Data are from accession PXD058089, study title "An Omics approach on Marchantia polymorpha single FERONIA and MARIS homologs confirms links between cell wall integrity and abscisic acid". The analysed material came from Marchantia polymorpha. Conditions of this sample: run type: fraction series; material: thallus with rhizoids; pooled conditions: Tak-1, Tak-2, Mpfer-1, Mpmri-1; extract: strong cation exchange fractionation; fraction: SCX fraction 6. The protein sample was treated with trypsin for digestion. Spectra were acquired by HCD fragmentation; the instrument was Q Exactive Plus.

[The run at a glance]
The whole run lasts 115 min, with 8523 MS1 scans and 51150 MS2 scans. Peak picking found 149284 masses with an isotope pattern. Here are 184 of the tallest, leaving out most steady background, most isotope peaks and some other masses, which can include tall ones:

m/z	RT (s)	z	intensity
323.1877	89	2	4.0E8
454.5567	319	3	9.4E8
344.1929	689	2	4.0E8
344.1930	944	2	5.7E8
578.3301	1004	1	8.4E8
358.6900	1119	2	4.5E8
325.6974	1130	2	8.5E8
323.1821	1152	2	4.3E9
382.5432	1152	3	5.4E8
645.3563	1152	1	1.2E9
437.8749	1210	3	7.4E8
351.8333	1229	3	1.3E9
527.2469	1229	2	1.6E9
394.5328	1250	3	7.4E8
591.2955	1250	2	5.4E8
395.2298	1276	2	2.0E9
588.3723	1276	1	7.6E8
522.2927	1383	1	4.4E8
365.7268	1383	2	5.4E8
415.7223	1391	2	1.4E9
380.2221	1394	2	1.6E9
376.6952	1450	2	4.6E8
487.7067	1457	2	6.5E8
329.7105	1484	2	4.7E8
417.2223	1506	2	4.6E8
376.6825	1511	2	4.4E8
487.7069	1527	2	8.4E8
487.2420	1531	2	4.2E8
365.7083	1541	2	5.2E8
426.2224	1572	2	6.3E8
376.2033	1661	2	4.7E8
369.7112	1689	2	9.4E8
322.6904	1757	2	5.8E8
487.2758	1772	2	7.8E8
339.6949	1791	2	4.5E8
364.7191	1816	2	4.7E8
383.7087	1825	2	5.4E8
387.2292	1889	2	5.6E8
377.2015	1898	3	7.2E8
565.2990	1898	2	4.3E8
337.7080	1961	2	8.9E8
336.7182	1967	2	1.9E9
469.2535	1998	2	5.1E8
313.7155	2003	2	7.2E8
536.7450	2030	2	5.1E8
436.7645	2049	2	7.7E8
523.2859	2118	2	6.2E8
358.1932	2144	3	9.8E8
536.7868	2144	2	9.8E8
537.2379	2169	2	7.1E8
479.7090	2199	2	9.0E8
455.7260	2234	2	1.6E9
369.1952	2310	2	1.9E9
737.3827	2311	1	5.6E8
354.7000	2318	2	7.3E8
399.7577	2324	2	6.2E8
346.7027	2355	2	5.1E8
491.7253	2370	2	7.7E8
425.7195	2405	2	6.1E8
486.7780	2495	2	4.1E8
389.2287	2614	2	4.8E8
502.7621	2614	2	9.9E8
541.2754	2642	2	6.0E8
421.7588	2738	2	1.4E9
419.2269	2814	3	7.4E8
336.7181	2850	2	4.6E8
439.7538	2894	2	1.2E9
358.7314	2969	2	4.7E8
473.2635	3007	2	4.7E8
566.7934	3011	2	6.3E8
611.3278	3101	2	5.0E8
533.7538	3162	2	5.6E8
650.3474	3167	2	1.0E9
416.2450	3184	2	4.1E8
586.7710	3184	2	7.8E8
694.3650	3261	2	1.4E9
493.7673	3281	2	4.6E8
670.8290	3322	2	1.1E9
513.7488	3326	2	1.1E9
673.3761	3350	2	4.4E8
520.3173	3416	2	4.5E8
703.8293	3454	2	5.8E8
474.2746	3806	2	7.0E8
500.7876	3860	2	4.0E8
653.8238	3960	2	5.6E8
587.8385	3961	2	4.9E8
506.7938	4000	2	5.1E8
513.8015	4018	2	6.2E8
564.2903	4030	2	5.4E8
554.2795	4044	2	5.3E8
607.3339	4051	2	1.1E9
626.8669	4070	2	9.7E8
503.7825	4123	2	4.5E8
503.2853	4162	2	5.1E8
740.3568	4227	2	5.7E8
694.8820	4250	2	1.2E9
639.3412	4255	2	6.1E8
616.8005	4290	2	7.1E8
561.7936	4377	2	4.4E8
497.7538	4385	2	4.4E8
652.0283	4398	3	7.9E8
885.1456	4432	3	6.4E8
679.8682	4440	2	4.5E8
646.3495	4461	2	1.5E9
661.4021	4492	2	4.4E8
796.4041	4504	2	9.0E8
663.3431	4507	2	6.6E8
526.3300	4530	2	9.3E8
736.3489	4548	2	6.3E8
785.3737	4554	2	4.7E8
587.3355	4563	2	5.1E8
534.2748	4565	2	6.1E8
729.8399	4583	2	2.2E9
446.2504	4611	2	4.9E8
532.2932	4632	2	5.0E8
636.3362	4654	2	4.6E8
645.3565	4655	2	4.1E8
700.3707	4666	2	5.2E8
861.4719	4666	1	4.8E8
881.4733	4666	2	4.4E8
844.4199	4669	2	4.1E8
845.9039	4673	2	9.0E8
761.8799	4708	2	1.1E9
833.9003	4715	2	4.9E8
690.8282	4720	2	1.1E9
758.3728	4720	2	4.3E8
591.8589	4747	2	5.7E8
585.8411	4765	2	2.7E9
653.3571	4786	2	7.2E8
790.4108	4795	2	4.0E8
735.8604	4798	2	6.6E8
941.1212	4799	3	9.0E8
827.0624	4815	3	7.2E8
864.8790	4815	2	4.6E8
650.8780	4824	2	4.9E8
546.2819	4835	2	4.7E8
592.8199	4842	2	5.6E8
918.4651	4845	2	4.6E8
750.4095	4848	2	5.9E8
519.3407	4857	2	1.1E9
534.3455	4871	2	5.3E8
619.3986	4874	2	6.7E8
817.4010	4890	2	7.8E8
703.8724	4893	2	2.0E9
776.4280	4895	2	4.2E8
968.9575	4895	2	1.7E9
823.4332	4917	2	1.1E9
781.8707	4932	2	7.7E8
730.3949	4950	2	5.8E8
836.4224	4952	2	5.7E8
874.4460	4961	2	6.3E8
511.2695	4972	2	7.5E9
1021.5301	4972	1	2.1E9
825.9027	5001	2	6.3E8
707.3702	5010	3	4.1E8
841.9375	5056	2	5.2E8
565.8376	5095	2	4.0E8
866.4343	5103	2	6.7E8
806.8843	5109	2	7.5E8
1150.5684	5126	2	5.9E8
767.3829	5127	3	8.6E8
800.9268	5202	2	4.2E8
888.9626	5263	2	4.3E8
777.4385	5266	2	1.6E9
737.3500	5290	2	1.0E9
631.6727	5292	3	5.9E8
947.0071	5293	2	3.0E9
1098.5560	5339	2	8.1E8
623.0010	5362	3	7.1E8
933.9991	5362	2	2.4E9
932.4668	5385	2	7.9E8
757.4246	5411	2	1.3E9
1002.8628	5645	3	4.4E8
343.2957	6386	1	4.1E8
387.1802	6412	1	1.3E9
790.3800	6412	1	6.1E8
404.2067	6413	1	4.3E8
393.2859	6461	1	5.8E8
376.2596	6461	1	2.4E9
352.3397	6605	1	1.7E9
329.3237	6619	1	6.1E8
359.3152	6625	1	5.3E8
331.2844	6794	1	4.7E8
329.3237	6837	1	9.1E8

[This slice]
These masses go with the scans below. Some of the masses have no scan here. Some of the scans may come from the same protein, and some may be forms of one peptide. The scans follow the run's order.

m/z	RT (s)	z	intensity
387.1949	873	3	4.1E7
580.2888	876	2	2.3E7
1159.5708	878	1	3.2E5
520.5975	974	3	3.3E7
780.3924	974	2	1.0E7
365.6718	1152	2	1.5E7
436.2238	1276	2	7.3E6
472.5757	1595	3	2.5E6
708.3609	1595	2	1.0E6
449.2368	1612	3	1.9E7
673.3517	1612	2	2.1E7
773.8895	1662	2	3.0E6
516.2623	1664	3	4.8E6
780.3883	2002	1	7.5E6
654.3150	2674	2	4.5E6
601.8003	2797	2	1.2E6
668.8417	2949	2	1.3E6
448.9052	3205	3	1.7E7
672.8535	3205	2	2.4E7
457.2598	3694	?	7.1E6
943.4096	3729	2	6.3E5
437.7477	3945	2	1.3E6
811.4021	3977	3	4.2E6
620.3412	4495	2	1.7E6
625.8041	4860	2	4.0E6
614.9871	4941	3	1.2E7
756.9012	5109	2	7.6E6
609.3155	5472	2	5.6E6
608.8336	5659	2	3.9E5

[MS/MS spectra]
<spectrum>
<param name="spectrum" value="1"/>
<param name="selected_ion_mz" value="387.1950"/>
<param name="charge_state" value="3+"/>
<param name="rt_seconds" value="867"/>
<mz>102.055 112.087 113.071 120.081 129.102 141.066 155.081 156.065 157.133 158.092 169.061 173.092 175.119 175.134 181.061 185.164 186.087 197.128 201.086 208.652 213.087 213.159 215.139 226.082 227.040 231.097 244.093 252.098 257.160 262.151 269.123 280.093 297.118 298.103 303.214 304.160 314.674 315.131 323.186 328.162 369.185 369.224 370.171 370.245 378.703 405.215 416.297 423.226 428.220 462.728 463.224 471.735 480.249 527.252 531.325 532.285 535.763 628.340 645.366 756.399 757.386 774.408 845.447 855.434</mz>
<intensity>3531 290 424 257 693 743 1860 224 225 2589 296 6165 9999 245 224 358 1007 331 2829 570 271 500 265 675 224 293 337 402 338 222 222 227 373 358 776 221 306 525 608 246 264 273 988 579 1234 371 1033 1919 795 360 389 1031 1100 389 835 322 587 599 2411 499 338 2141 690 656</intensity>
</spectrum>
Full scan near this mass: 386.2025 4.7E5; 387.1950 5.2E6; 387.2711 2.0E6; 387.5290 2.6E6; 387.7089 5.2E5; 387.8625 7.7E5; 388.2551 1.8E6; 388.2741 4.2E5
Peptide: AENAENDLKR (99%)
Source protein: Uncharacterized protein (AXG93_1478s1080, A0A176VNK7)
Fragment assignments: [(102.055, "Imm-E"), (112.087, "Imm-R-17"), (158.092, "y1-17"), (173.092, "a2"), (175.119, "y1"), (186.087, "internal NA"), (201.086, "b2"), (208.652, "y3(2+)"), (226.082, "internal EN-18"), (244.093, "internal EN"), (257.160, "y4-18(2+)"), (297.118, "b3-18"), (298.103, "b3-17"), (303.214, "y2"), (314.674, "y5-17(2+)"), (315.131, "b3"), (323.186, "y5(2+)"), (378.703, "y6-18(2+)"), (416.297, "y3"), (423.226, "y7(2+)"), (471.735, "y8-17(2+)"), (480.249, "y8(2+)"), (531.325, "y4"), (535.763, "y9-18(2+)"), (628.340, "y5-17"), (645.366, "y5"), (756.399, "y6-18"), (757.386, "y6-17"), (774.408, "y6"), (845.447, "y7")]

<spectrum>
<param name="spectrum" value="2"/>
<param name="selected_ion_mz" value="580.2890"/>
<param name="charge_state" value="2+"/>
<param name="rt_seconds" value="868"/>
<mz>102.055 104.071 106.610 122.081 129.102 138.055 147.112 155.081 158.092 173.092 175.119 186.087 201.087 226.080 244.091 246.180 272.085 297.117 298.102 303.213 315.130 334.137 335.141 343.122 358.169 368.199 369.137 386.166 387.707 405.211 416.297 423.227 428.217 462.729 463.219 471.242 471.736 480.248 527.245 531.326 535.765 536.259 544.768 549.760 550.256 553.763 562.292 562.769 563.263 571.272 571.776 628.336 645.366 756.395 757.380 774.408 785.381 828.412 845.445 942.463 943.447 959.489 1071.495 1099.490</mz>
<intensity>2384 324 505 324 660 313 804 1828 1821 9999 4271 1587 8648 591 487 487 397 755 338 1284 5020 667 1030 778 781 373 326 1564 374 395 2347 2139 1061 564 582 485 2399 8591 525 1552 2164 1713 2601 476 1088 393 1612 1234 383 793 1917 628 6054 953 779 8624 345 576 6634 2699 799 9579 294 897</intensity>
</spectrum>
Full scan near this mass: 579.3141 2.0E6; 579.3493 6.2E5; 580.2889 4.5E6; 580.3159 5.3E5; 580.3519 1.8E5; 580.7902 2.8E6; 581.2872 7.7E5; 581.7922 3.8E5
The same neutral mass as scan 1, at another charge and at about the same time. Shared peaks include scan 1's y2, y3, y4, y5, y6, y7, y7(2+) and y8(2+).
Peptide: AENAENDLKR (99%)
Source protein: Uncharacterized protein (AXG93_1478s1080, A0A176VNK7)
Fragment assignments: [(102.055, "Imm-E"), (158.092, "y1-17"), (173.092, "a2"), (175.119, "y1"), (186.087, "internal NA"), (201.087, "b2"), (226.080, "internal EN-18"), (244.091, "internal EN"), (297.117, "b3-18"), (298.102, "b3-17"), (303.213, "y2"), (315.130, "b3"), (358.169, "a4"), (369.137, "b4-17"), (386.166, "b4"), (387.707, "y6(2+)"), (416.297, "y3"), (423.227, "y7(2+)"), (471.242, "y8-18(2+)"), (471.736, "y8-17(2+)"), (480.248, "y8(2+)"), (531.326, "y4"), (535.765, "y9-18(2+)"), (536.259, "y9-17(2+)"), (544.768, "y9(2+)"), (571.776, "precursor-17(2+)"), (628.336, "y5-17"), (645.366, "y5"), (756.395, "y6-18"), (757.380, "y6-17"), (774.408, "y6"), (828.412, "y7-17"), (845.445, "y7"), (942.463, "y8-17"), (959.489, "y8"), (1071.495, "y9-17")]

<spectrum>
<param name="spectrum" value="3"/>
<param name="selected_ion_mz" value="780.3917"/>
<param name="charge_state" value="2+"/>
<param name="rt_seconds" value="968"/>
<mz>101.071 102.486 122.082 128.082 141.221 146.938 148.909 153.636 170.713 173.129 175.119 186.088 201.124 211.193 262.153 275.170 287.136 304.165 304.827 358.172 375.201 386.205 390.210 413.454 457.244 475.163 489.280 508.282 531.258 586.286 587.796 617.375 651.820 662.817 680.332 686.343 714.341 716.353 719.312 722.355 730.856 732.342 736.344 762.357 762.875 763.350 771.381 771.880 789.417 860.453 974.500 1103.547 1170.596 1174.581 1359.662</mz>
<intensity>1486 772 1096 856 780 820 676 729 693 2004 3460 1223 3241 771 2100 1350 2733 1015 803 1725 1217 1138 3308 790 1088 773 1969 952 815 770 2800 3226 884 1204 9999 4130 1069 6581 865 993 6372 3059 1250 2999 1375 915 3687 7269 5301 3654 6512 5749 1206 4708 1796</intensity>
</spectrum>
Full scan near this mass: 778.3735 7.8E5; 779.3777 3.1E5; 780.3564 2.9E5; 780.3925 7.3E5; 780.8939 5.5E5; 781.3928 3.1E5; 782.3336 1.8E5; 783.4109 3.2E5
Peptide: VTGQAENAGDKVQSR (99%)
Source protein: Uncharacterized protein (AXG93_1478s1080, A0A176VNK7)
Fragment assignments: [(101.071, "Imm-Q"), (173.129, "a2"), (175.119, "y1"), (186.088, "internal GQ"), (201.124, "b2"), (262.153, "y2"), (287.136, "internal TGQ"), (358.172, "internal TGQA"), (386.205, "b4"), (390.210, "y3"), (457.244, "b5"), (489.280, "y4"), (586.286, "b6"), (587.796, "y11(2+)"), (617.375, "y5"), (651.820, "y12(2+)"), (680.332, "y13(2+)"), (722.355, "y14-17(2+)"), (730.856, "y14(2+)"), (771.381, "precursor-18(2+)"), (771.880, "precursor-17(2+)"), (789.417, "y7"), (860.453, "y8"), (974.500, "y9"), (1103.547, "y10"), (1174.581, "y11"), (1359.662, "y13")]

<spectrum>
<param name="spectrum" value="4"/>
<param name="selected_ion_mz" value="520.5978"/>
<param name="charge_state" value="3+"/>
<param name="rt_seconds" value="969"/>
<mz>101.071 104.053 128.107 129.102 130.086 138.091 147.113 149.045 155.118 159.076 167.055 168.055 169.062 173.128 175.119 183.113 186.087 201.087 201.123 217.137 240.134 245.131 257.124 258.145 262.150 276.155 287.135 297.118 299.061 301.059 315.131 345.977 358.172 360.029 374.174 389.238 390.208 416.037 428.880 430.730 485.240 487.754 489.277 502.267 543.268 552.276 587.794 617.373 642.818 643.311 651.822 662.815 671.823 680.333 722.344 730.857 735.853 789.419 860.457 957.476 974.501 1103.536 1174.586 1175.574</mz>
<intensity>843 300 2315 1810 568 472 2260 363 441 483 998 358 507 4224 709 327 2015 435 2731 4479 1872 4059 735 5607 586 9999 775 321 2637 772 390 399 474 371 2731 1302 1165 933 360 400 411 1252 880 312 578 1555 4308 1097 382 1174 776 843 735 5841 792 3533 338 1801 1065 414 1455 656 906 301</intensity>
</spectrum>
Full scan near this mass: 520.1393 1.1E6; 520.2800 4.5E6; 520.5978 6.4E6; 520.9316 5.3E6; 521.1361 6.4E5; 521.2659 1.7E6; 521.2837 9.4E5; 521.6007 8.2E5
Same neutral mass as scan 3, at another charge and at about the same time. The peaks in common include scan 3's y8, y9, y10, y11, y11(2+), y12(2+), y13(2+) and y14(2+).
Peptide: VTGQAENAGDKVQSR (99%)
Source protein: Uncharacterized protein (AXG93_1478s1080, A0A176VNK7)
Fragment assignments: [(101.071, "Imm-Q"), (159.076, "internal TG"), (173.128, "a2"), (175.119, "y1"), (183.113, "b2-18"), (186.087, "internal GQ"), (201.087, "internal AE"), (201.123, "b2"), (240.134, "b3-18"), (257.124, "internal GQA"), (258.145, "b3"), (262.150, "y2"), (287.135, "internal TGQ"), (297.118, "internal AEN-18"), (315.131, "internal AEN"), (358.172, "internal TGQA"), (390.208, "y3"), (430.730, "y8(2+)"), (487.754, "y9(2+)"), (489.277, "y4"), (543.268, "y10-18(2+)"), (552.276, "y10(2+)"), (587.794, "y11(2+)"), (617.373, "y5"), (642.818, "y12-18(2+)"), (643.311, "y12-17(2+)"), (651.822, "y12(2+)"), (671.823, "y13-17(2+)"), (680.333, "y13(2+)"), (722.344, "y14-17(2+)"), (730.857, "y14(2+)"), (789.419, "y7"), (860.457, "y8"), (957.476, "y9-17"), (974.501, "y9"), (1103.536, "y10"), (1174.586, "y11")]

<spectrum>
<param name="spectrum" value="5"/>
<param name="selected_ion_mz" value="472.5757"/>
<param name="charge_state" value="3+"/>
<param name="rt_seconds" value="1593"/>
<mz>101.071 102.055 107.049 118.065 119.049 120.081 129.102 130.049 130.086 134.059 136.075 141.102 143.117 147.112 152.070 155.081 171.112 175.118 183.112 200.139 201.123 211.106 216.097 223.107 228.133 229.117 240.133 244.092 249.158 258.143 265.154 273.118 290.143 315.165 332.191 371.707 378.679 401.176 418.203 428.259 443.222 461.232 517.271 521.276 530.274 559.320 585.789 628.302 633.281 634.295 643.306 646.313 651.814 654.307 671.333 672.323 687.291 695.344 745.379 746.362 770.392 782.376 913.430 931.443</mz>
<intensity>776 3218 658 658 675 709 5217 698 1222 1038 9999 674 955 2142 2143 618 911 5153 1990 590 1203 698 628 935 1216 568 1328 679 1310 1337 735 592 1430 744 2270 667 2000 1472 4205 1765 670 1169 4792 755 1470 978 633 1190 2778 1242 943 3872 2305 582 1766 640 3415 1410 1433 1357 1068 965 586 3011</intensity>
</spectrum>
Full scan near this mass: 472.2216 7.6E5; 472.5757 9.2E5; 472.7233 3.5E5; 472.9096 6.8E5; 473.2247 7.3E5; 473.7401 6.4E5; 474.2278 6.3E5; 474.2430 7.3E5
Peptide: LNEKGEVEVQDR (99%)
Source protein: Uncharacterized protein (AXG93_2742s1040, A0A176VHY4)
Fragment assignments: [(101.071, "Imm-Q"), (102.055, "Imm-E"), (175.118, "y1"), (200.139, "a2"), (211.106, "b2-17"), (228.133, "b2"), (273.118, "y2-17"), (290.143, "y2"), (315.165, "internal EKG"), (401.176, "y3-17"), (418.203, "y3"), (517.271, "y4"), (530.274, "y9(2+)"), (585.789, "y10-18(2+)"), (628.302, "y5-18"), (643.306, "y11-17(2+)"), (646.313, "y5"), (651.814, "y11(2+)"), (654.307, "b6-17"), (671.333, "b6"), (745.379, "y6"), (913.430, "y8-18"), (931.443, "y8")]

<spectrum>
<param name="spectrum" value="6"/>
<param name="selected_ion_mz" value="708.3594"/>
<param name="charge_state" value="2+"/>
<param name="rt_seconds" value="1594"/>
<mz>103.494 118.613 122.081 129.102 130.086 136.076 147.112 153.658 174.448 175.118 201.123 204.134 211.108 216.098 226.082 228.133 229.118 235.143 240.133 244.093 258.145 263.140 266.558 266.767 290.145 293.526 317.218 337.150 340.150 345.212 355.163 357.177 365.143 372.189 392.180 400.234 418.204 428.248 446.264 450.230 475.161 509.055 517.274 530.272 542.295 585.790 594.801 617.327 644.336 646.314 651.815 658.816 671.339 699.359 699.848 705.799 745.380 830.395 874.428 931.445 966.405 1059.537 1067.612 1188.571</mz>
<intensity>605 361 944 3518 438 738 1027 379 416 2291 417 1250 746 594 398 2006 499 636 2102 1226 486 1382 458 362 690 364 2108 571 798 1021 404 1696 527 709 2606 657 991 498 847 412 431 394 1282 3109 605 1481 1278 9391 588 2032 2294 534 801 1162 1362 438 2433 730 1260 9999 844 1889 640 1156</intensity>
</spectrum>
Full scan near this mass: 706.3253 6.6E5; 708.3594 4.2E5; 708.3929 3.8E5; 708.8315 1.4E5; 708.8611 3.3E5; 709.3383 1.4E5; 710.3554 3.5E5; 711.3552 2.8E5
Same neutral mass as scan 5, in a different charge state and at about the same time. Recurring here: that scan's y2, y3, y4, y5, y6, y8, y9(2+) and y11(2+).
Peptide: LNEKGEVEVQDR (99%)
Source protein: Uncharacterized protein (AXG93_2742s1040, A0A176VHY4)
Fragment assignments: [(175.118, "y1"), (201.123, "internal EV-28"), (211.108, "b2-17"), (216.098, "internal NE-28"), (226.082, "internal NE-18"), (228.133, "b2"), (229.118, "internal EV"), (240.133, "internal EK-18"), (244.093, "internal NE"), (258.145, "internal EK"), (290.145, "y2"), (340.150, "b3-17"), (357.177, "b3"), (372.189, "internal NEK"), (418.204, "y3"), (450.230, "b8(2+)"), (517.274, "y4"), (530.272, "y9(2+)"), (542.295, "b5"), (585.790, "y10-18(2+)"), (594.801, "y10(2+)"), (646.314, "y5"), (651.815, "y11(2+)"), (671.339, "b6"), (699.359, "precursor-18(2+)"), (699.848, "precursor-17(2+)"), (745.380, "y6"), (874.428, "y7"), (931.445, "y8"), (1059.537, "y9"), (1188.571, "y10")]

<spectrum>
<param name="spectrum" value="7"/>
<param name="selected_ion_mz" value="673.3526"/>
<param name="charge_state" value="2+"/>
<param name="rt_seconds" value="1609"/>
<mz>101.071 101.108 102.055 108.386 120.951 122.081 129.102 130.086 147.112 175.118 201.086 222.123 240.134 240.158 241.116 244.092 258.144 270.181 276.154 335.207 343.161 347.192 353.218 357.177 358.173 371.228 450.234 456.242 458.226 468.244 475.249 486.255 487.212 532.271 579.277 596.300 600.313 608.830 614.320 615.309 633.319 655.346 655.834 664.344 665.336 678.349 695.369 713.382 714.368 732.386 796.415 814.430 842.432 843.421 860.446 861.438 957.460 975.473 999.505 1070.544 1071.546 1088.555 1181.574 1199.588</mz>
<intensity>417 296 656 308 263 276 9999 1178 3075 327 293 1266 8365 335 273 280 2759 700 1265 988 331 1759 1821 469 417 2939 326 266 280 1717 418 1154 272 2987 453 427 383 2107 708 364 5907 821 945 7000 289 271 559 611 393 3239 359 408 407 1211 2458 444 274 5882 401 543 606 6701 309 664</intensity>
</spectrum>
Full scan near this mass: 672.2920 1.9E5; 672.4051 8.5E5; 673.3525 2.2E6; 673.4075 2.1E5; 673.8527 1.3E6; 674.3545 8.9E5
Peptide: EKLDQVTGQAEK (99%)
Source protein: Uncharacterized protein (AXG93_1478s1080, A0A176VNK7)
Fragment assignments: [(101.071, "Imm-Q"), (101.108, "Imm-K"), (102.055, "a1"), (129.102, "y1-18"), (130.086, "y1-17"), (147.112, "y1"), (201.086, "internal AE"), (240.134, "b2-18"), (241.116, "b2-17"), (244.092, "internal DQ"), (258.144, "b2"), (276.154, "y2"), (343.161, "internal DQV"), (347.192, "y3"), (353.218, "b3-18"), (357.177, "internal LDQ"), (358.173, "internal TGQA"), (371.228, "b3"), (456.242, "internal LDQV"), (458.226, "y4-17"), (468.244, "b4-18"), (475.249, "y4"), (486.255, "b4"), (532.271, "y5"), (596.300, "b5-18"), (600.313, "y11-17(2+)"), (608.830, "y11(2+)"), (615.309, "y6-18"), (633.319, "y6"), (664.344, "precursor-18(2+)"), (695.369, "b6-18"), (713.382, "b6"), (732.386, "y7"), (796.415, "b7-18"), (814.430, "b7"), (842.432, "y8-18"), (843.421, "y8-17"), (860.446, "y8"), (957.460, "y9-18"), (975.473, "y9"), (999.505, "b9"), (1070.544, "b10"), (1071.546, "b10 13C"), (1088.555, "y10"), (1181.574, "b11-18"), (1199.588, "b11")]

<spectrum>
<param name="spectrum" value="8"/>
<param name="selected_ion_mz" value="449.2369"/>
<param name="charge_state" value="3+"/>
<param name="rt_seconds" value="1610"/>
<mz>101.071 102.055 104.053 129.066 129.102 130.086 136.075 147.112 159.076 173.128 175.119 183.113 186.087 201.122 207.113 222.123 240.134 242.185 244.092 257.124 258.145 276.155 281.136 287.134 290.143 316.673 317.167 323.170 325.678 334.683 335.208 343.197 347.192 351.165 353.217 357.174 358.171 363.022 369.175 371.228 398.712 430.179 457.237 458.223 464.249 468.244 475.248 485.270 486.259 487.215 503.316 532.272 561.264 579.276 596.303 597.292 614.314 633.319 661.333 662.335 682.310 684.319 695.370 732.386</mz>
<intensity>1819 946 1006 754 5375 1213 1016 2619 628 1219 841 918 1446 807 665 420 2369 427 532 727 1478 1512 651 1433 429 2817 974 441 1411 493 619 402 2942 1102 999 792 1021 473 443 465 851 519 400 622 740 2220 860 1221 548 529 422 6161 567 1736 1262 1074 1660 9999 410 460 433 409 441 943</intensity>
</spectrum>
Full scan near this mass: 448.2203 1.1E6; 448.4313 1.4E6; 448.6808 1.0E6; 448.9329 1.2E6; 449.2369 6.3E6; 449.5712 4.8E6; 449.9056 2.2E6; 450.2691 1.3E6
The same neutral mass as scan 7, in a different charge state and at about the same time. The peaks in common include scan 7's b4, y1, y2, y3, y4, y5, y6 and y7.
Peptide: EKLDQVTGQAEK (99%)
Source protein: Uncharacterized protein (AXG93_1478s1080, A0A176VNK7)
Fragment assignments: [(101.071, "Imm-Q"), (102.055, "a1"), (129.102, "y1-18"), (130.086, "y1-17"), (147.112, "y1"), (159.076, "internal TG"), (173.128, "internal VT-28"), (183.113, "internal VT-18"), (186.087, "internal GQ"), (201.122, "internal VT"), (240.134, "b2-18"), (242.185, "internal KL"), (244.092, "internal DQ"), (257.124, "internal GQA"), (258.145, "b2"), (276.155, "y2"), (287.134, "internal TGQ"), (317.167, "y6(2+)"), (347.192, "y3"), (353.217, "b3-18"), (357.174, "internal LDQ"), (358.171, "internal TGQA"), (371.228, "b3"), (398.712, "b7-18(2+)"), (457.237, "y4-18"), (458.223, "y4-17"), (468.244, "b4-18"), (475.248, "y4"), (485.270, "internal KLDQ"), (486.259, "b4"), (532.272, "y5"), (596.303, "b5-18"), (597.292, "b5-17"), (614.314, "b5"), (633.319, "y6"), (695.370, "b6-18"), (732.386, "y7")]

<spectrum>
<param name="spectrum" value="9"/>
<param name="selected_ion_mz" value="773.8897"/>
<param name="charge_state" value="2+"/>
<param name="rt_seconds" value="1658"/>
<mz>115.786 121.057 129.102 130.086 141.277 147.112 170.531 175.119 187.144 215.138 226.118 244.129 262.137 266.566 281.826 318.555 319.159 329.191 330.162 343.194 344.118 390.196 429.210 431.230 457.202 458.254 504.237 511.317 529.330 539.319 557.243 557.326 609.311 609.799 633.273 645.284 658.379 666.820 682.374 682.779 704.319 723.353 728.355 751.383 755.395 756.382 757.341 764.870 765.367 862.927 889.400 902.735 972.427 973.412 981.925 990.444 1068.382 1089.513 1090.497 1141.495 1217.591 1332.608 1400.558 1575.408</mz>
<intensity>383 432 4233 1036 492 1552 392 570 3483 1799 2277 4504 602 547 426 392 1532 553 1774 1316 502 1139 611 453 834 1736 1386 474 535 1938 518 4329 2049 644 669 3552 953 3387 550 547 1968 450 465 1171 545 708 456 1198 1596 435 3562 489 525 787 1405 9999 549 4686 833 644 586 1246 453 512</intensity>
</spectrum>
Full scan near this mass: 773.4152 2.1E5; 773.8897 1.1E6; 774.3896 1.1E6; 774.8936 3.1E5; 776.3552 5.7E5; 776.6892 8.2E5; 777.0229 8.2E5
Peptide: TLDKVTGQAENAGDK (99%)
Source protein: Uncharacterized protein (AXG93_1478s1080, A0A176VNK7)
Fragment assignments: [(129.102, "y1-18"), (130.086, "y1-17"), (147.112, "y1"), (187.144, "a2"), (215.138, "b2"), (244.129, "y2-18"), (262.137, "y2"), (319.159, "y3"), (330.162, "b3"), (343.194, "internal DKV"), (390.196, "y4"), (458.254, "b4"), (504.237, "y5"), (529.330, "a5"), (539.319, "b5-18"), (557.326, "b5"), (609.311, "y12(2+)"), (633.273, "y6"), (658.379, "b6"), (666.820, "y13(2+)"), (704.319, "y7"), (723.353, "y14(2+)"), (764.870, "precursor-18(2+)"), (765.367, "precursor-17(2+)"), (889.400, "y9"), (972.427, "y10-18"), (973.412, "y10-17"), (990.444, "y10"), (1089.513, "y11"), (1217.591, "y12")]

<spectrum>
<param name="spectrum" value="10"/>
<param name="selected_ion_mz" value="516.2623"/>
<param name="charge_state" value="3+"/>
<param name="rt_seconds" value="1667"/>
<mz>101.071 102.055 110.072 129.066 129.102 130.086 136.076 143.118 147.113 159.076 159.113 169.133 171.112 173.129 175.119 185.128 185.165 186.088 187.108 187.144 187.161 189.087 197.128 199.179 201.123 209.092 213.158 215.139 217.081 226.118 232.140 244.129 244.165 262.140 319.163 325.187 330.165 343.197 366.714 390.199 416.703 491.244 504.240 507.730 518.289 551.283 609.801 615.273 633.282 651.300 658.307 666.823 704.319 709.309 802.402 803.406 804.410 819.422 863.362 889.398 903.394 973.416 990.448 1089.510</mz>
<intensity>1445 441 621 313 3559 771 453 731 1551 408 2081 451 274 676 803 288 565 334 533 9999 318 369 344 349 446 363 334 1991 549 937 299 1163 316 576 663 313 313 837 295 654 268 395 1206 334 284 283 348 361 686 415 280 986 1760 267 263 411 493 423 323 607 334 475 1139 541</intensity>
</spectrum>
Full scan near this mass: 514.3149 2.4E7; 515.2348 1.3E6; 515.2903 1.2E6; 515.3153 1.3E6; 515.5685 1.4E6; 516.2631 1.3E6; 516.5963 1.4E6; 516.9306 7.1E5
Same neutral mass as scan 9, in a different charge state and at about the same time. Recurring here: that scan's y4, y5, y6, y7, y9, y10, y11 and y13(2+).
Peptide: TLDKVTGQAENAGDK (99%)
Source protein: Uncharacterized protein (AXG93_1478s1080, A0A176VNK7)
Fragment assignments: [(101.071, "Imm-Q"), (102.055, "Imm-E"), (129.066, "internal AG"), (129.102, "y1-18"), (130.086, "y1-17"), (147.113, "y1"), (159.076, "internal TG"), (173.129, "internal VT-28"), (186.088, "internal GQ"), (187.144, "a2"), (197.128, "b2-18"), (201.123, "internal VT"), (215.139, "b2"), (244.129, "y2-18"), (262.140, "y2"), (319.163, "y3"), (330.165, "b3"), (343.197, "internal DKV"), (390.199, "y4"), (504.240, "y5"), (615.273, "y6-18"), (633.282, "y6"), (658.307, "y13-17(2+)"), (666.823, "y13(2+)"), (704.319, "y7"), (889.398, "y9"), (973.416, "y10-17"), (990.448, "y10"), (1089.510, "y11")]

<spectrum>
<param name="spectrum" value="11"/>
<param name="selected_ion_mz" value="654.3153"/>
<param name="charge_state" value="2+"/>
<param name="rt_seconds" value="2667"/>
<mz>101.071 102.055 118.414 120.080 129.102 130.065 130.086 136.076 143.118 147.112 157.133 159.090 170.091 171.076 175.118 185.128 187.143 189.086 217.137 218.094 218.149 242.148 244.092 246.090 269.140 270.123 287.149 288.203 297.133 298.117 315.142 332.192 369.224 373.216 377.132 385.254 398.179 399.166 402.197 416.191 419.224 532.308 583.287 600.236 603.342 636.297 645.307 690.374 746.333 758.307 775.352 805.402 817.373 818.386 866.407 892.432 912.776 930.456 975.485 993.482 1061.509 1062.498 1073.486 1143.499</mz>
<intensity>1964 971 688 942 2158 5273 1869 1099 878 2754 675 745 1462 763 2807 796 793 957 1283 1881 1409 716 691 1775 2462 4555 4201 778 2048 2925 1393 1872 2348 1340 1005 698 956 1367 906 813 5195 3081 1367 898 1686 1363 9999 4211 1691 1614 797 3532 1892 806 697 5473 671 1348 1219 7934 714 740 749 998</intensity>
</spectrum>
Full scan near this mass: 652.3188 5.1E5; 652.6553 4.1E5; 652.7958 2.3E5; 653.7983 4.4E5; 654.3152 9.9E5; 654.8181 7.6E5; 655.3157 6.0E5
Peptide: QWTSDSALSNAK (99%)
Source protein: chitinase (Mp_zg00570, A0A176VNE6)
Fragment assignments: [(101.071, "a1"), (129.102, "y1-18"), (130.086, "y1-17"), (147.112, "y1"), (157.133, "internal AL-28"), (159.090, "Imm-W"), (171.076, "internal TS-18"), (185.128, "internal AL"), (189.086, "internal TS"), (218.149, "y2"), (287.149, "a2"), (297.133, "b2-18"), (298.117, "b2-17"), (315.142, "b2"), (332.192, "y3"), (398.179, "b3-18"), (399.166, "b3-17"), (402.197, "y4-17"), (416.191, "b3"), (419.224, "y4"), (532.308, "y5"), (600.236, "b5-18"), (603.342, "y6"), (645.307, "precursor-18(2+)"), (690.374, "y7"), (758.307, "b7-18"), (805.402, "y8"), (892.432, "y9"), (993.482, "y10"), (1143.499, "b11-18")]
Likely interfering peptide: NMMLASGNDPTR, 2+, precursor 653.80. Ions: y1 175.118, b2 246.090, y3 373.216, b3 377.132, y8 817.373, y9 930.456

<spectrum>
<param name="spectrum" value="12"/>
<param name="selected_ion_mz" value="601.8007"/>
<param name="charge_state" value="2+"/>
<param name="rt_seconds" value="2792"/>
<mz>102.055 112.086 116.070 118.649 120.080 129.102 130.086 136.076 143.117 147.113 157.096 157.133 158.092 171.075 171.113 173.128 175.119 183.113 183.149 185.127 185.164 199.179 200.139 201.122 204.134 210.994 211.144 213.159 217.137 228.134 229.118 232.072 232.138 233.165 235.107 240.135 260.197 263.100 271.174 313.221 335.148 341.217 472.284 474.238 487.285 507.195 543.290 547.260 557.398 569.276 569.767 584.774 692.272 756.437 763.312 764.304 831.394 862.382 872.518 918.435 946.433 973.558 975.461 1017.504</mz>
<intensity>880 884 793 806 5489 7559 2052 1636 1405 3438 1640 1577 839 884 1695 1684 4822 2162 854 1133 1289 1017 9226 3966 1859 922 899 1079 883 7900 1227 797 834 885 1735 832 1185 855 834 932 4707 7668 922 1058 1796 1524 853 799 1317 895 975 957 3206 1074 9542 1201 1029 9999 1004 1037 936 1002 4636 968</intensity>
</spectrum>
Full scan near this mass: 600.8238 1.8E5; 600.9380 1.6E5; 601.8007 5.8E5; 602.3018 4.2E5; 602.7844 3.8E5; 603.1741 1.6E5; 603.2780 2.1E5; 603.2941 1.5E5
Peptide: NLLVANAGDC[+57.0215]R (99%)
Source protein: protein-serine/threonine phosphatase (AXG93_4031s1240, A0A176WEL5)
Fragment assignments: [(112.086, "Imm-R-17"), (143.117, "internal VA-28"), (158.092, "y1-17"), (171.113, "internal VA"), (175.119, "y1"), (185.164, "internal LV-28"), (200.139, "a2"), (213.159, "internal LV"), (228.134, "b2"), (313.221, "a3"), (335.148, "y2"), (341.217, "b3"), (507.195, "y4"), (692.272, "y6"), (763.312, "y7"), (862.382, "y8"), (975.461, "y9")]

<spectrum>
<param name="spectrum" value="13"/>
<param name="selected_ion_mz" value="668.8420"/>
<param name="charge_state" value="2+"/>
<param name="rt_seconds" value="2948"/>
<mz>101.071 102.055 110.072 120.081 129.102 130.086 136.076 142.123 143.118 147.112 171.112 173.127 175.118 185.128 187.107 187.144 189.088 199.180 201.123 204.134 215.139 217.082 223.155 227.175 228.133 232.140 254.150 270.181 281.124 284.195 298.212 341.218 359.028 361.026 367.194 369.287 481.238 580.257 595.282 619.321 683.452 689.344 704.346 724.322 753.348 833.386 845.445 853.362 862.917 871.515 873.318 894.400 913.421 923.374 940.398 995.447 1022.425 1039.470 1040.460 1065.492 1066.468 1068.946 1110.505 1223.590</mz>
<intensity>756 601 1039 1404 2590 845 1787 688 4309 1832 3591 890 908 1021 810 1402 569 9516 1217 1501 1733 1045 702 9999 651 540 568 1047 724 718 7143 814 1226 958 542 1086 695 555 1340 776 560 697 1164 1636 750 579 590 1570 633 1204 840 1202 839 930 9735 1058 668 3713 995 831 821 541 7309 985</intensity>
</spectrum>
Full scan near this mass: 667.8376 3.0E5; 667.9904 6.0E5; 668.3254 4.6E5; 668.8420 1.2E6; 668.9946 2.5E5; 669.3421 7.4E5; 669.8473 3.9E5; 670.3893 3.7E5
Peptide: LLAVSEENNYGK (99%)
Source protein: chitinase (Mp_zg00570, A0A176VNE6)
Fragment assignments: [(102.055, "Imm-E"), (129.102, "y1-18"), (130.086, "y1-17"), (136.076, "Imm-Y"), (143.118, "internal AV-28"), (147.112, "y1"), (171.112, "internal AV"), (185.128, "internal LA"), (187.107, "y2-17"), (189.088, "internal SE-28"), (199.180, "a2"), (204.134, "y2"), (217.082, "internal SE"), (227.175, "b2"), (284.195, "internal LAV"), (298.212, "b3"), (367.194, "y3"), (481.238, "y4"), (595.282, "y5"), (724.322, "y6"), (853.362, "y7"), (923.374, "y8-17"), (940.398, "y8"), (1039.470, "y9"), (1110.505, "y10"), (1223.590, "y11")]

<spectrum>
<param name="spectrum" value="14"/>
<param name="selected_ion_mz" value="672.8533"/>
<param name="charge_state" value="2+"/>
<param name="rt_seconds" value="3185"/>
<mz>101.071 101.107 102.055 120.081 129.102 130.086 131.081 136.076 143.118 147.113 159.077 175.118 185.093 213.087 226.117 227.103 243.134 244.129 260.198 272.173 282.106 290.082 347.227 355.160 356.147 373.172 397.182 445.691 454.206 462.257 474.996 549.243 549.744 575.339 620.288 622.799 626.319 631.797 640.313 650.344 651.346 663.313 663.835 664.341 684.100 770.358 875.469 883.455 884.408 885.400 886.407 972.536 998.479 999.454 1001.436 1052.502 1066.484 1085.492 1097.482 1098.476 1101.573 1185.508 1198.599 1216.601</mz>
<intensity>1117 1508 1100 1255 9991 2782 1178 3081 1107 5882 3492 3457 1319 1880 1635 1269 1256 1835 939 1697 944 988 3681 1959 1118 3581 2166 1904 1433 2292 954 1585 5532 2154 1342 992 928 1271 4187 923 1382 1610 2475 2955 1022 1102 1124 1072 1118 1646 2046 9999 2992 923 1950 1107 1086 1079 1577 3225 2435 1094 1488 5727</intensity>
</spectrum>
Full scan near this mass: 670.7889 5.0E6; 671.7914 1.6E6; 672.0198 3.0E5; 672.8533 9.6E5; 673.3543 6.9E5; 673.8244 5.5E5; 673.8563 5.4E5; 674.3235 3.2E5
Peptide: KDEPSNVIDSLK (99%)
Source protein: Uncharacterized protein (AXG93_1478s1080, A0A176VNK7)
Fragment assignments: [(101.107, "a1"), (102.055, "Imm-E"), (129.102, "y1-18"), (130.086, "y1-17"), (147.113, "y1"), (185.093, "internal PS"), (226.117, "b2-18"), (227.103, "b2-17"), (244.129, "b2"), (260.198, "y2"), (347.227, "y3"), (355.160, "b3-18"), (356.147, "b3-17"), (373.172, "b3"), (462.257, "y4"), (575.339, "y5"), (664.341, "precursor-17(2+)"), (770.358, "b7"), (875.469, "y8"), (883.455, "b8"), (972.536, "y9"), (998.479, "b9"), (1085.492, "b10"), (1101.573, "y10"), (1198.599, "b11"), (1216.601, "y11")]

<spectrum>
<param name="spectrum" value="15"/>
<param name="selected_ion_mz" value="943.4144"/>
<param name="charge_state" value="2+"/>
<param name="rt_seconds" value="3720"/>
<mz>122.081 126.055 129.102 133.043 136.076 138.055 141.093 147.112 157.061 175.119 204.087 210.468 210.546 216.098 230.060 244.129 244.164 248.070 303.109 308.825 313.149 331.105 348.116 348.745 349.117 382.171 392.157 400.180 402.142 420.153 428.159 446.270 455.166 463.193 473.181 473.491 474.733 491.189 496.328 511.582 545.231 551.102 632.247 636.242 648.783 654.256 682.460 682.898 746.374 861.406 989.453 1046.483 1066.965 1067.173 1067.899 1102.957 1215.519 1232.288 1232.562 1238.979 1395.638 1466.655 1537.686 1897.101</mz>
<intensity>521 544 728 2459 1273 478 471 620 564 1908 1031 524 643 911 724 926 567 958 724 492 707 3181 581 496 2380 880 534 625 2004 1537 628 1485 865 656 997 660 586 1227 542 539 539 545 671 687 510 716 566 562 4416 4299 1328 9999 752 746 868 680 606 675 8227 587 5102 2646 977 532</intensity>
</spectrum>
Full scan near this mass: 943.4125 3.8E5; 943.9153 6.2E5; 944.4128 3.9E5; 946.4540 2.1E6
Peptide: C[+57.0215]STAAYWGQN[+0.9840]GNEGTLR (99%)
Source protein: chitinase (Mp_zg00570, A0A176VNE6)
Fragment assignments: [(133.043, "a1"), (136.076, "Imm-Y"), (175.119, "y1"), (230.060, "b2-18"), (244.129, "internal TAA"), (248.070, "b2"), (331.105, "b3-18"), (349.117, "b3"), (392.157, "a4"), (402.142, "b4-18"), (420.153, "b4"), (446.270, "y4"), (463.193, "a5"), (473.181, "b5-18"), (491.189, "b5"), (636.242, "b6-18"), (654.256, "b6"), (746.374, "y7"), (861.406, "y8"), (989.453, "y9"), (1046.483, "y10"), (1215.519, "y11-17"), (1232.562, "y11"), (1395.638, "y12"), (1466.655, "y13"), (1537.686, "y14")]

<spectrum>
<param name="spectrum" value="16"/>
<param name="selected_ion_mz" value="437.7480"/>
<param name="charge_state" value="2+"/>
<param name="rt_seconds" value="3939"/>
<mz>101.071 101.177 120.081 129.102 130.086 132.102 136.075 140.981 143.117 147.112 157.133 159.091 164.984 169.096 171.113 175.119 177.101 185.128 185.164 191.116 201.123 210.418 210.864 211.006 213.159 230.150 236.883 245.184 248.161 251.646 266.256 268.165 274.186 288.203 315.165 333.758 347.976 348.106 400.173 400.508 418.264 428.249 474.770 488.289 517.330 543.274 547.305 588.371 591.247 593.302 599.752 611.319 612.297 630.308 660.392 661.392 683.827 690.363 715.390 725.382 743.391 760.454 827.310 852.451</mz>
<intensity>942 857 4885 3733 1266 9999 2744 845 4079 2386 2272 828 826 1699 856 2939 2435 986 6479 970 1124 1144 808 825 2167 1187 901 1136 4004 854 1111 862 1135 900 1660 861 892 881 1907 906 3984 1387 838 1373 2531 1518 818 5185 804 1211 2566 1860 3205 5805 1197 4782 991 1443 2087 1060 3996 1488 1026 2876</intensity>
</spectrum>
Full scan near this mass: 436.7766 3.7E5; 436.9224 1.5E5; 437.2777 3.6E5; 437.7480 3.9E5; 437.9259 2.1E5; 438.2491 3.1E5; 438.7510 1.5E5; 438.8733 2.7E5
Peptide: KGEIDSLI (99%)
Source protein: phosphoglycerate mutase (2,3-diphosphoglycerate-dependent) (AXG93_2964s1110, A0A176VIU5)
Fragment assignments: [(132.102, "y1"), (169.096, "b2-17"), (245.184, "y2"), (315.165, "b3"), (428.249, "b4"), (543.274, "b5"), (612.297, "b6-18"), (630.308, "b6"), (725.382, "b7-18"), (743.391, "b7")]

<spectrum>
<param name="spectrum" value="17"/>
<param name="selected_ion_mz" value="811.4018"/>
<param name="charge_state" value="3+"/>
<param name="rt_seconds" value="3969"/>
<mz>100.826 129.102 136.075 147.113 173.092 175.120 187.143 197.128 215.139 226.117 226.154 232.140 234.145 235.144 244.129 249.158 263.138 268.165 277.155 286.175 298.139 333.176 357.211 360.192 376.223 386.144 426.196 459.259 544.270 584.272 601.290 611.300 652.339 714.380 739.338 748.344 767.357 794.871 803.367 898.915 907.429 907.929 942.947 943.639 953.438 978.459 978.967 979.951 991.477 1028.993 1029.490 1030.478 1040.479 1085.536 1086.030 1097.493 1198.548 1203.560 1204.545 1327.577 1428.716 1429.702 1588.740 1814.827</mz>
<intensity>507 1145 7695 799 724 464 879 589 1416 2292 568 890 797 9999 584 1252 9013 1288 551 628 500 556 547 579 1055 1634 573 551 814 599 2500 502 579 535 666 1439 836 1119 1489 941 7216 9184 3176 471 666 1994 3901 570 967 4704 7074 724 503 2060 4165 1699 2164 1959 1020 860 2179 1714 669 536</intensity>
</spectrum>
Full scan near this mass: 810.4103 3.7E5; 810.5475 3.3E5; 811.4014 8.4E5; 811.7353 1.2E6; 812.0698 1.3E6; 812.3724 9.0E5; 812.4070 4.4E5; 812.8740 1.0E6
Peptide: VYITAAPQC[+57.0215]PKPDNYLGPNGEK (99%)
Source protein: chitinase (Mp_zg00570, A0A176VNE6)
Fragment assignments: [(129.102, "y1-18"), (136.075, "Imm-Y"), (147.113, "y1"), (173.092, "internal TA"), (187.143, "internal IT-28"), (197.128, "internal IT-18"), (215.139, "internal IT"), (226.154, "internal PK"), (235.144, "a2"), (244.129, "internal TAA"), (249.158, "internal YI-28"), (263.138, "b2"), (268.165, "internal LGP"), (277.155, "internal YI"), (286.175, "internal ITA"), (333.176, "y3"), (357.211, "internal ITAA"), (376.223, "b3"), (459.259, "b4-18"), (544.270, "y5"), (584.272, "y6-17"), (601.290, "y6"), (611.300, "internal PQC[+57.0215]PK"), (714.380, "y7"), (794.871, "y14(2+)"), (898.915, "y16-17(2+)"), (907.429, "y16(2+)"), (907.929, "b16-17(2+)"), (942.947, "y17(2+)"), (978.459, "y18(2+)"), (978.967, "y18(2+) 13C"), (991.477, "y9"), (1028.993, "y19(2+)"), (1029.490, "y19(2+) 13C"), (1085.536, "y20(2+)"), (1086.030, "y20(2+) 13C"), (1203.560, "y11"), (1428.716, "y13"), (1588.740, "y14")]
Likely interfering peptide: AGPAETGSWDTYGVGR, 2+, precursor 812.37. Ions: y1 175.120, b3 226.117, y2 232.140, b5 426.196, y6 652.339, y9 1040.479, y10 1097.493, y11 1198.548

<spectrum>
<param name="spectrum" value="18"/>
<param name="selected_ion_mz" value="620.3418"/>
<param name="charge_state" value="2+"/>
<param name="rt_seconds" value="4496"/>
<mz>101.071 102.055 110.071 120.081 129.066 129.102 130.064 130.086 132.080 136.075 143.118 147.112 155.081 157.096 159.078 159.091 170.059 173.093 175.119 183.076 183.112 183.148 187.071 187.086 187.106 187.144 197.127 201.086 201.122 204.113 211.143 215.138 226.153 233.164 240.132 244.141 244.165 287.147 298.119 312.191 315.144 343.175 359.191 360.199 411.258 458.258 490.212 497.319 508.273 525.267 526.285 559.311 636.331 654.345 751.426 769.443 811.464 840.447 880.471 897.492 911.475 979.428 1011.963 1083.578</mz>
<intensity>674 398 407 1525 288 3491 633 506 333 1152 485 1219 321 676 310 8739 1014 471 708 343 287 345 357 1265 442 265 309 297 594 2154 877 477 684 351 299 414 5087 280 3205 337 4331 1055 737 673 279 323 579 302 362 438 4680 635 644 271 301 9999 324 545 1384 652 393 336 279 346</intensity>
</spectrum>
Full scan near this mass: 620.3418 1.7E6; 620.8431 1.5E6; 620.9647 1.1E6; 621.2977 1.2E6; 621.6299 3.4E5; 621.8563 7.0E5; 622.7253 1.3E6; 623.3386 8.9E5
Peptide: GVWQPLTVDPK (99%)
Source protein: Tubby C-terminal domain-containing protein (AXG93_1865s1240, A0A176WJB2)
Fragment assignments: [(101.071, "Imm-Q"), (129.102, "a2"), (130.086, "y1-17"), (147.112, "y1"), (157.096, "b2"), (159.091, "Imm-W"), (183.112, "internal TV-18"), (183.148, "internal PL-28"), (187.144, "internal LT-28"), (197.127, "internal LT-18"), (201.122, "internal TV"), (211.143, "internal PL"), (215.138, "internal LT"), (226.153, "y2-18"), (244.165, "y2"), (287.147, "internal WQ-28"), (312.191, "internal PLT"), (315.144, "internal WQ"), (343.175, "b3"), (359.191, "y3"), (411.258, "internal PLTV"), (458.258, "y4"), (526.285, "internal PLTVD"), (559.311, "y5"), (751.426, "y7-18"), (769.443, "y7"), (880.471, "y8-17"), (1083.578, "y9")]

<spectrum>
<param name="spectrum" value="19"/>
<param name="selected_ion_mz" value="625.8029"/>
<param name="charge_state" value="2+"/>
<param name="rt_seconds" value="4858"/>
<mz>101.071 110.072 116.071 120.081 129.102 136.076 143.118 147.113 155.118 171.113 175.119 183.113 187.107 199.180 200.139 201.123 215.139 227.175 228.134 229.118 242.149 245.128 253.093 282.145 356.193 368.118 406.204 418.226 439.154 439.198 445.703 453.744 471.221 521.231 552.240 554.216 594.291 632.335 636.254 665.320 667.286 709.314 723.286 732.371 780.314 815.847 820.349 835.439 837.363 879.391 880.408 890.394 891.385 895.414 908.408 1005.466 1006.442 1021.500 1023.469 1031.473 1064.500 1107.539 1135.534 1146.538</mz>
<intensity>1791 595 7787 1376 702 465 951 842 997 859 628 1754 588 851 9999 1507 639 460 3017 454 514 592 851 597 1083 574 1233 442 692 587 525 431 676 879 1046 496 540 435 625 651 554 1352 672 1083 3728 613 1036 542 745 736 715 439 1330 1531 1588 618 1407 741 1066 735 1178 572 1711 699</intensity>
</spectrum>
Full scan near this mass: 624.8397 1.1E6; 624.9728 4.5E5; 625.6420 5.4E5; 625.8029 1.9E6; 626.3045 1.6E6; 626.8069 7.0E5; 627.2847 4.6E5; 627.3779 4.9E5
Peptide: NLQDLLDHDAP (99%)
Source protein: protein-serine/threonine phosphatase (AXG93_4031s1240, A0A176WEL5)
Fragment assignments: [(101.071, "Imm-Q"), (110.072, "Imm-H"), (116.071, "y1"), (187.107, "y2"), (199.180, "internal LL-28"), (200.139, "a2"), (201.123, "internal DL-28"), (227.175, "internal LL"), (228.134, "b2"), (229.118, "internal DL"), (242.149, "internal LQ"), (253.093, "internal DH"), (356.193, "b3"), (368.118, "internal DHD"), (439.154, "internal DHDA"), (439.198, "y4"), (471.221, "b4"), (554.216, "y5"), (895.414, "y8"), (1005.466, "y9-18"), (1006.442, "y9-17"), (1023.469, "y9"), (1064.500, "b9"), (1107.539, "a10"), (1135.534, "b10")]

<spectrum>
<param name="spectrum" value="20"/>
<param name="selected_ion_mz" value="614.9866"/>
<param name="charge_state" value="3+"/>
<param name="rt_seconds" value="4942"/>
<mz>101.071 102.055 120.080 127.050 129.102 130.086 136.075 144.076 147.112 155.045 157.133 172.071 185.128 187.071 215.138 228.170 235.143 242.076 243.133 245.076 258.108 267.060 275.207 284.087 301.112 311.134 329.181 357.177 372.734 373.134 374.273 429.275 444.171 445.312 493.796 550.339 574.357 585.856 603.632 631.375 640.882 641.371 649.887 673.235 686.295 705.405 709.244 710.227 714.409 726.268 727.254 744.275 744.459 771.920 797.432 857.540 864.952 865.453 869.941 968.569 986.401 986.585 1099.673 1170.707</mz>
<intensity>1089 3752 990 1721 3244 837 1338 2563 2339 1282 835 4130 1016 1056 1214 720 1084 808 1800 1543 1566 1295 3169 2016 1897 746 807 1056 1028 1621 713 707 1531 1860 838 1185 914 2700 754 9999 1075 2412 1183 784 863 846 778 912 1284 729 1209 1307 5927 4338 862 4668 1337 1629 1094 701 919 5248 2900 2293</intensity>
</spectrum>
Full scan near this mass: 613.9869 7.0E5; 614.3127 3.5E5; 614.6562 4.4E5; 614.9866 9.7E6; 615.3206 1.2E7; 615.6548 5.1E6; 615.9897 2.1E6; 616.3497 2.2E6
Peptide: NGEDEQALELLGEAVKK (99%)
Source protein: Uncharacterized protein (AXG93_2742s1040, A0A176VHY4)
Fragment assignments: [(101.071, "Imm-Q"), (102.055, "Imm-E"), (129.102, "y1-18"), (130.086, "y1-17"), (144.076, "a2"), (147.112, "y1"), (155.045, "b2-17"), (157.133, "internal AL-28"), (172.071, "b2"), (185.128, "internal AL"), (187.071, "internal GE"), (215.138, "internal LE-28"), (228.170, "internal VK"), (243.133, "internal LE"), (245.076, "internal ED"), (258.108, "internal EQ"), (275.207, "y2"), (284.087, "b3-17"), (301.112, "b3"), (357.177, "internal GEAV"), (372.734, "y7(2+)"), (373.134, "internal DEQ"), (374.273, "y3"), (429.275, "y8(2+)"), (444.171, "internal DEQA"), (445.312, "y4"), (493.796, "y9(2+)"), (550.339, "y10(2+)"), (574.357, "y5"), (585.856, "y11(2+)"), (631.375, "y6"), (640.882, "y12-18(2+)"), (641.371, "y12-17(2+)"), (649.887, "y12(2+)"), (673.235, "b6"), (705.405, "y13-18(2+)"), (714.409, "y13(2+)"), (726.268, "b7-18"), (727.254, "b7-17"), (744.275, "b7"), (744.459, "y7"), (771.920, "y14(2+)"), (857.540, "y8"), (864.952, "y16(2+)"), (865.453, "y16(2+) 13C"), (968.569, "y9-18"), (986.401, "b9"), (986.585, "y9"), (1099.673, "y10"), (1170.707, "y11")]

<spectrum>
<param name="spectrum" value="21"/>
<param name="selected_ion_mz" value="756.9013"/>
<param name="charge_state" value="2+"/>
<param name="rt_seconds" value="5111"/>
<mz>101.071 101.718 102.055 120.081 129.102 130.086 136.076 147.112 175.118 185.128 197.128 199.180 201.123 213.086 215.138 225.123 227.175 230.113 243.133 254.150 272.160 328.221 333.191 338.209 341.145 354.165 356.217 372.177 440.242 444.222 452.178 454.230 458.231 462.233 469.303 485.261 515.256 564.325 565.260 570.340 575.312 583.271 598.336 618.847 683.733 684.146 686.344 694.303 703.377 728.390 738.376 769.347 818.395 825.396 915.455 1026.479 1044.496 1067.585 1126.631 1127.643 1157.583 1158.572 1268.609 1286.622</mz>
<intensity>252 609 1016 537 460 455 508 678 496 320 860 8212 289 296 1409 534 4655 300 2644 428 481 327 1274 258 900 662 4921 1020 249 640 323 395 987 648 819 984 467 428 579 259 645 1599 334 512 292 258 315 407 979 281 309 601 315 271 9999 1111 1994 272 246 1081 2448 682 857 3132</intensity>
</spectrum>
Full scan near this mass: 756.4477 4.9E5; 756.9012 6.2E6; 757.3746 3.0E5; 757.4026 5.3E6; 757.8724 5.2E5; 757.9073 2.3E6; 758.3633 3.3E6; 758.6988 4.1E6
Peptide: LIELEPDQLEWK (99%)
Source protein: Uncharacterized protein (AXG93_2742s1040, A0A176VHY4)
Fragment assignments: [(101.071, "Imm-Q"), (102.055, "Imm-E"), (129.102, "y1-18"), (130.086, "y1-17"), (147.112, "y1"), (199.180, "a2"), (213.086, "internal PD"), (215.138, "internal IE-28"), (225.123, "internal IE-18"), (227.175, "b2"), (243.133, "internal IE"), (328.221, "a3"), (333.191, "y2"), (338.209, "b3-18"), (341.145, "internal PDQ"), (354.165, "internal ELE-18"), (356.217, "b3"), (372.177, "internal ELE"), (444.222, "y3-18"), (454.230, "internal PDQL"), (458.231, "y7(2+)"), (462.233, "y3"), (469.303, "b4"), (485.261, "internal IELE"), (575.312, "y4"), (583.271, "internal PDQLE"), (686.344, "y5-17"), (703.377, "y5"), (769.347, "internal PDQLEW"), (818.395, "y6"), (915.455, "y7"), (1026.479, "y8-18"), (1044.496, "y8"), (1157.583, "y9"), (1268.609, "y10-18"), (1286.622, "y10")]

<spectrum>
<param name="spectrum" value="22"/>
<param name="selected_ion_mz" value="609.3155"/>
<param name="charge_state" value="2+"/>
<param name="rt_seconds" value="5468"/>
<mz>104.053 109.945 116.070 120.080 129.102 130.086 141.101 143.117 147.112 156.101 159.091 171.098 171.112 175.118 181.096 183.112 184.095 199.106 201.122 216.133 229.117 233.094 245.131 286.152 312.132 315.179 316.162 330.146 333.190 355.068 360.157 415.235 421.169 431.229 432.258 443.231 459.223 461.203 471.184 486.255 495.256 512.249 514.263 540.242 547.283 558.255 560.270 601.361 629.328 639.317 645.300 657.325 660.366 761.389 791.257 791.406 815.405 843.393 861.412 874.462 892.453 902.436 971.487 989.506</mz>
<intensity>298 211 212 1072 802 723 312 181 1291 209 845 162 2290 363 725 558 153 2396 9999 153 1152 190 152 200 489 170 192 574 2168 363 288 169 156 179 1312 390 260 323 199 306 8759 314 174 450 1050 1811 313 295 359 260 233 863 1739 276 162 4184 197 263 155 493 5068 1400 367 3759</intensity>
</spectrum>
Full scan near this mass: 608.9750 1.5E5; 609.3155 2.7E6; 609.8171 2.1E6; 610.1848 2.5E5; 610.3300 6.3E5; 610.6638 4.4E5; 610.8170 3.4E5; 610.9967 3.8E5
Peptide: DLPTMLDVWK (99%)
Source protein: chitinase (Mp_zg00570, A0A176VNE6)
Fragment assignments: [(104.053, "Imm-M"), (129.102, "y1-18"), (130.086, "y1-17"), (147.112, "y1"), (159.091, "Imm-W"), (171.112, "internal PT-28"), (181.096, "internal PT-18"), (199.106, "internal PT"), (201.122, "a2"), (229.117, "b2"), (233.094, "internal TM"), (245.131, "internal ML"), (286.152, "internal VW"), (315.179, "y2-18"), (316.162, "y2-17"), (330.146, "internal PTM"), (333.190, "y2"), (360.157, "internal MLD"), (415.235, "y3-17"), (432.258, "y3"), (443.231, "internal LPTM"), (459.223, "internal MLDV"), (461.203, "internal TMLD"), (486.255, "y8-18(2+)"), (495.256, "y8(2+)"), (514.263, "internal LDVW"), (540.242, "b5-18"), (547.283, "y4"), (558.255, "b5"), (657.325, "internal PTMLDV"), (660.366, "y5"), (791.406, "y6"), (892.453, "y7"), (971.487, "y8-18"), (989.506, "y8")]

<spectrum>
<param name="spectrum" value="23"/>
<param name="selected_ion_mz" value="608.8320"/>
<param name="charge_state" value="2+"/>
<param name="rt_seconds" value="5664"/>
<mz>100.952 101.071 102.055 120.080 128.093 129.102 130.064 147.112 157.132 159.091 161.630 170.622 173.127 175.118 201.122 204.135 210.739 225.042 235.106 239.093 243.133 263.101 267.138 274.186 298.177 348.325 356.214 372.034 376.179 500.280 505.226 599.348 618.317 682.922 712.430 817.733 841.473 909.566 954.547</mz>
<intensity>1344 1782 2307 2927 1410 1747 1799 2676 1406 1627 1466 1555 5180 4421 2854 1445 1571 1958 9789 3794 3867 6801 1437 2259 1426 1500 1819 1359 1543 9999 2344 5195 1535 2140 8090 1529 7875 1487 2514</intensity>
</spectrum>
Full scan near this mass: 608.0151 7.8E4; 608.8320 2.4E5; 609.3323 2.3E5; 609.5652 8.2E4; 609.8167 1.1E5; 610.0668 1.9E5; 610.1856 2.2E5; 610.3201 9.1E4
Peptide: no confident match

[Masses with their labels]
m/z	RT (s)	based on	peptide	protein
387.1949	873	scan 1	AENAENDLKR	Uncharacterized protein (A0A176VNK7)
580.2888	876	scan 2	AENAENDLKR	Uncharacterized protein (A0A176VNK7)
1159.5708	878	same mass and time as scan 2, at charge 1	AENAENDLKR	Uncharacterized protein (A0A176VNK7)
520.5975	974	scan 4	VTGQAENAGDKVQSR	Uncharacterized protein (A0A176VNK7)
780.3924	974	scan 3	VTGQAENAGDKVQSR	Uncharacterized protein (A0A176VNK7)
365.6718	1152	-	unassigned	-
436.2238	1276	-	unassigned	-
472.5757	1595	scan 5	LNEKGEVEVQDR	Uncharacterized protein (A0A176VHY4)
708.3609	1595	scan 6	LNEKGEVEVQDR	Uncharacterized protein (A0A176VHY4)
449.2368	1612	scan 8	EKLDQVTGQAEK	Uncharacterized protein (A0A176VNK7)
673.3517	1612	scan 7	EKLDQVTGQAEK	Uncharacterized protein (A0A176VNK7)
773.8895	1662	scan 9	TLDKVTGQAENAGDK	Uncharacterized protein (A0A176VNK7)
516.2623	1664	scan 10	TLDKVTGQAENAGDK	Uncharacterized protein (A0A176VNK7)
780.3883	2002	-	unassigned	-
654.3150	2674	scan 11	QWTSDSALSNAK	chitinase (A0A176VNE6)
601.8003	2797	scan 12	NLLVANAGDC[+57.0215]R	protein-serine/threonine phosphatase (A0A176WEL5)
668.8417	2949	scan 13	LLAVSEENNYGK	chitinase (A0A176VNE6)
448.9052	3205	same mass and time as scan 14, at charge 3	KDEPSNVIDSLK	Uncharacterized protein (A0A176VNK7)
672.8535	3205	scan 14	KDEPSNVIDSLK	Uncharacterized protein (A0A176VNK7)
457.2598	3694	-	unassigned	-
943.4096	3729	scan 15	C[+57.0215]STAAYWGQN[+0.9840]GNEGTLR	chitinase (A0A176VNE6)
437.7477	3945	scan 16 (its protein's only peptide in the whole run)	KGEIDSLI	phosphoglycerate mutase (2,3-diphosphoglycerate-dependent) (A0A176VIU5) (rests on one peptide)
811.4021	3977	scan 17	VYITAAPQC[+57.0215]PKPDNYLGPNGEK	chitinase (A0A176VNE6)
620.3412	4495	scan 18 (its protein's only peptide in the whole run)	GVWQPLTVDPK	Tubby C-terminal domain-containing protein (A0A176WJB2) (rests on one peptide)
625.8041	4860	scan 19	NLQDLLDHDAP	protein-serine/threonine phosphatase (A0A176WEL5)
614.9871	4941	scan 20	NGEDEQALELLGEAVKK	Uncharacterized protein (A0A176VHY4)
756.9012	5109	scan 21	LIELEPDQLEWK	Uncharacterized protein (A0A176VHY4)
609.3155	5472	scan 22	DLPTMLDVWK	chitinase (A0A176VNE6)
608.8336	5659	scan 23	unassigned	-

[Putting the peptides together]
- Scans 1, 2, 3, 4, 7, 8, 9, 10 and 14: 5 peptides of Uncharacterized protein (AXG93_1478s1080, A0A176VNK7). These scans cover residues 62-73, 105-114, 135-146 and 176-194 of its 241 residues.
- Scans 5, 6, 20 and 21: 3 peptides of Uncharacterized protein (AXG93_2742s1040, A0A176VHY4). These scans cover residues 239-250, 330-341 and 385-401 of its 538 residues.
- Scans 11, 13, 15, 17 and 22: 5 peptides of chitinase (Mp_zg00570, A0A176VNE6). These scans cover residues 92-108, 234-245, 247-268 and 292-313 of its 387 residues.
- Scans 12 and 19: 2 peptides of protein-serine/threonine phosphatase (AXG93_4031s1240, A0A176WEL5). These scans cover residues 280-290 and 466-476 of its 476 residues.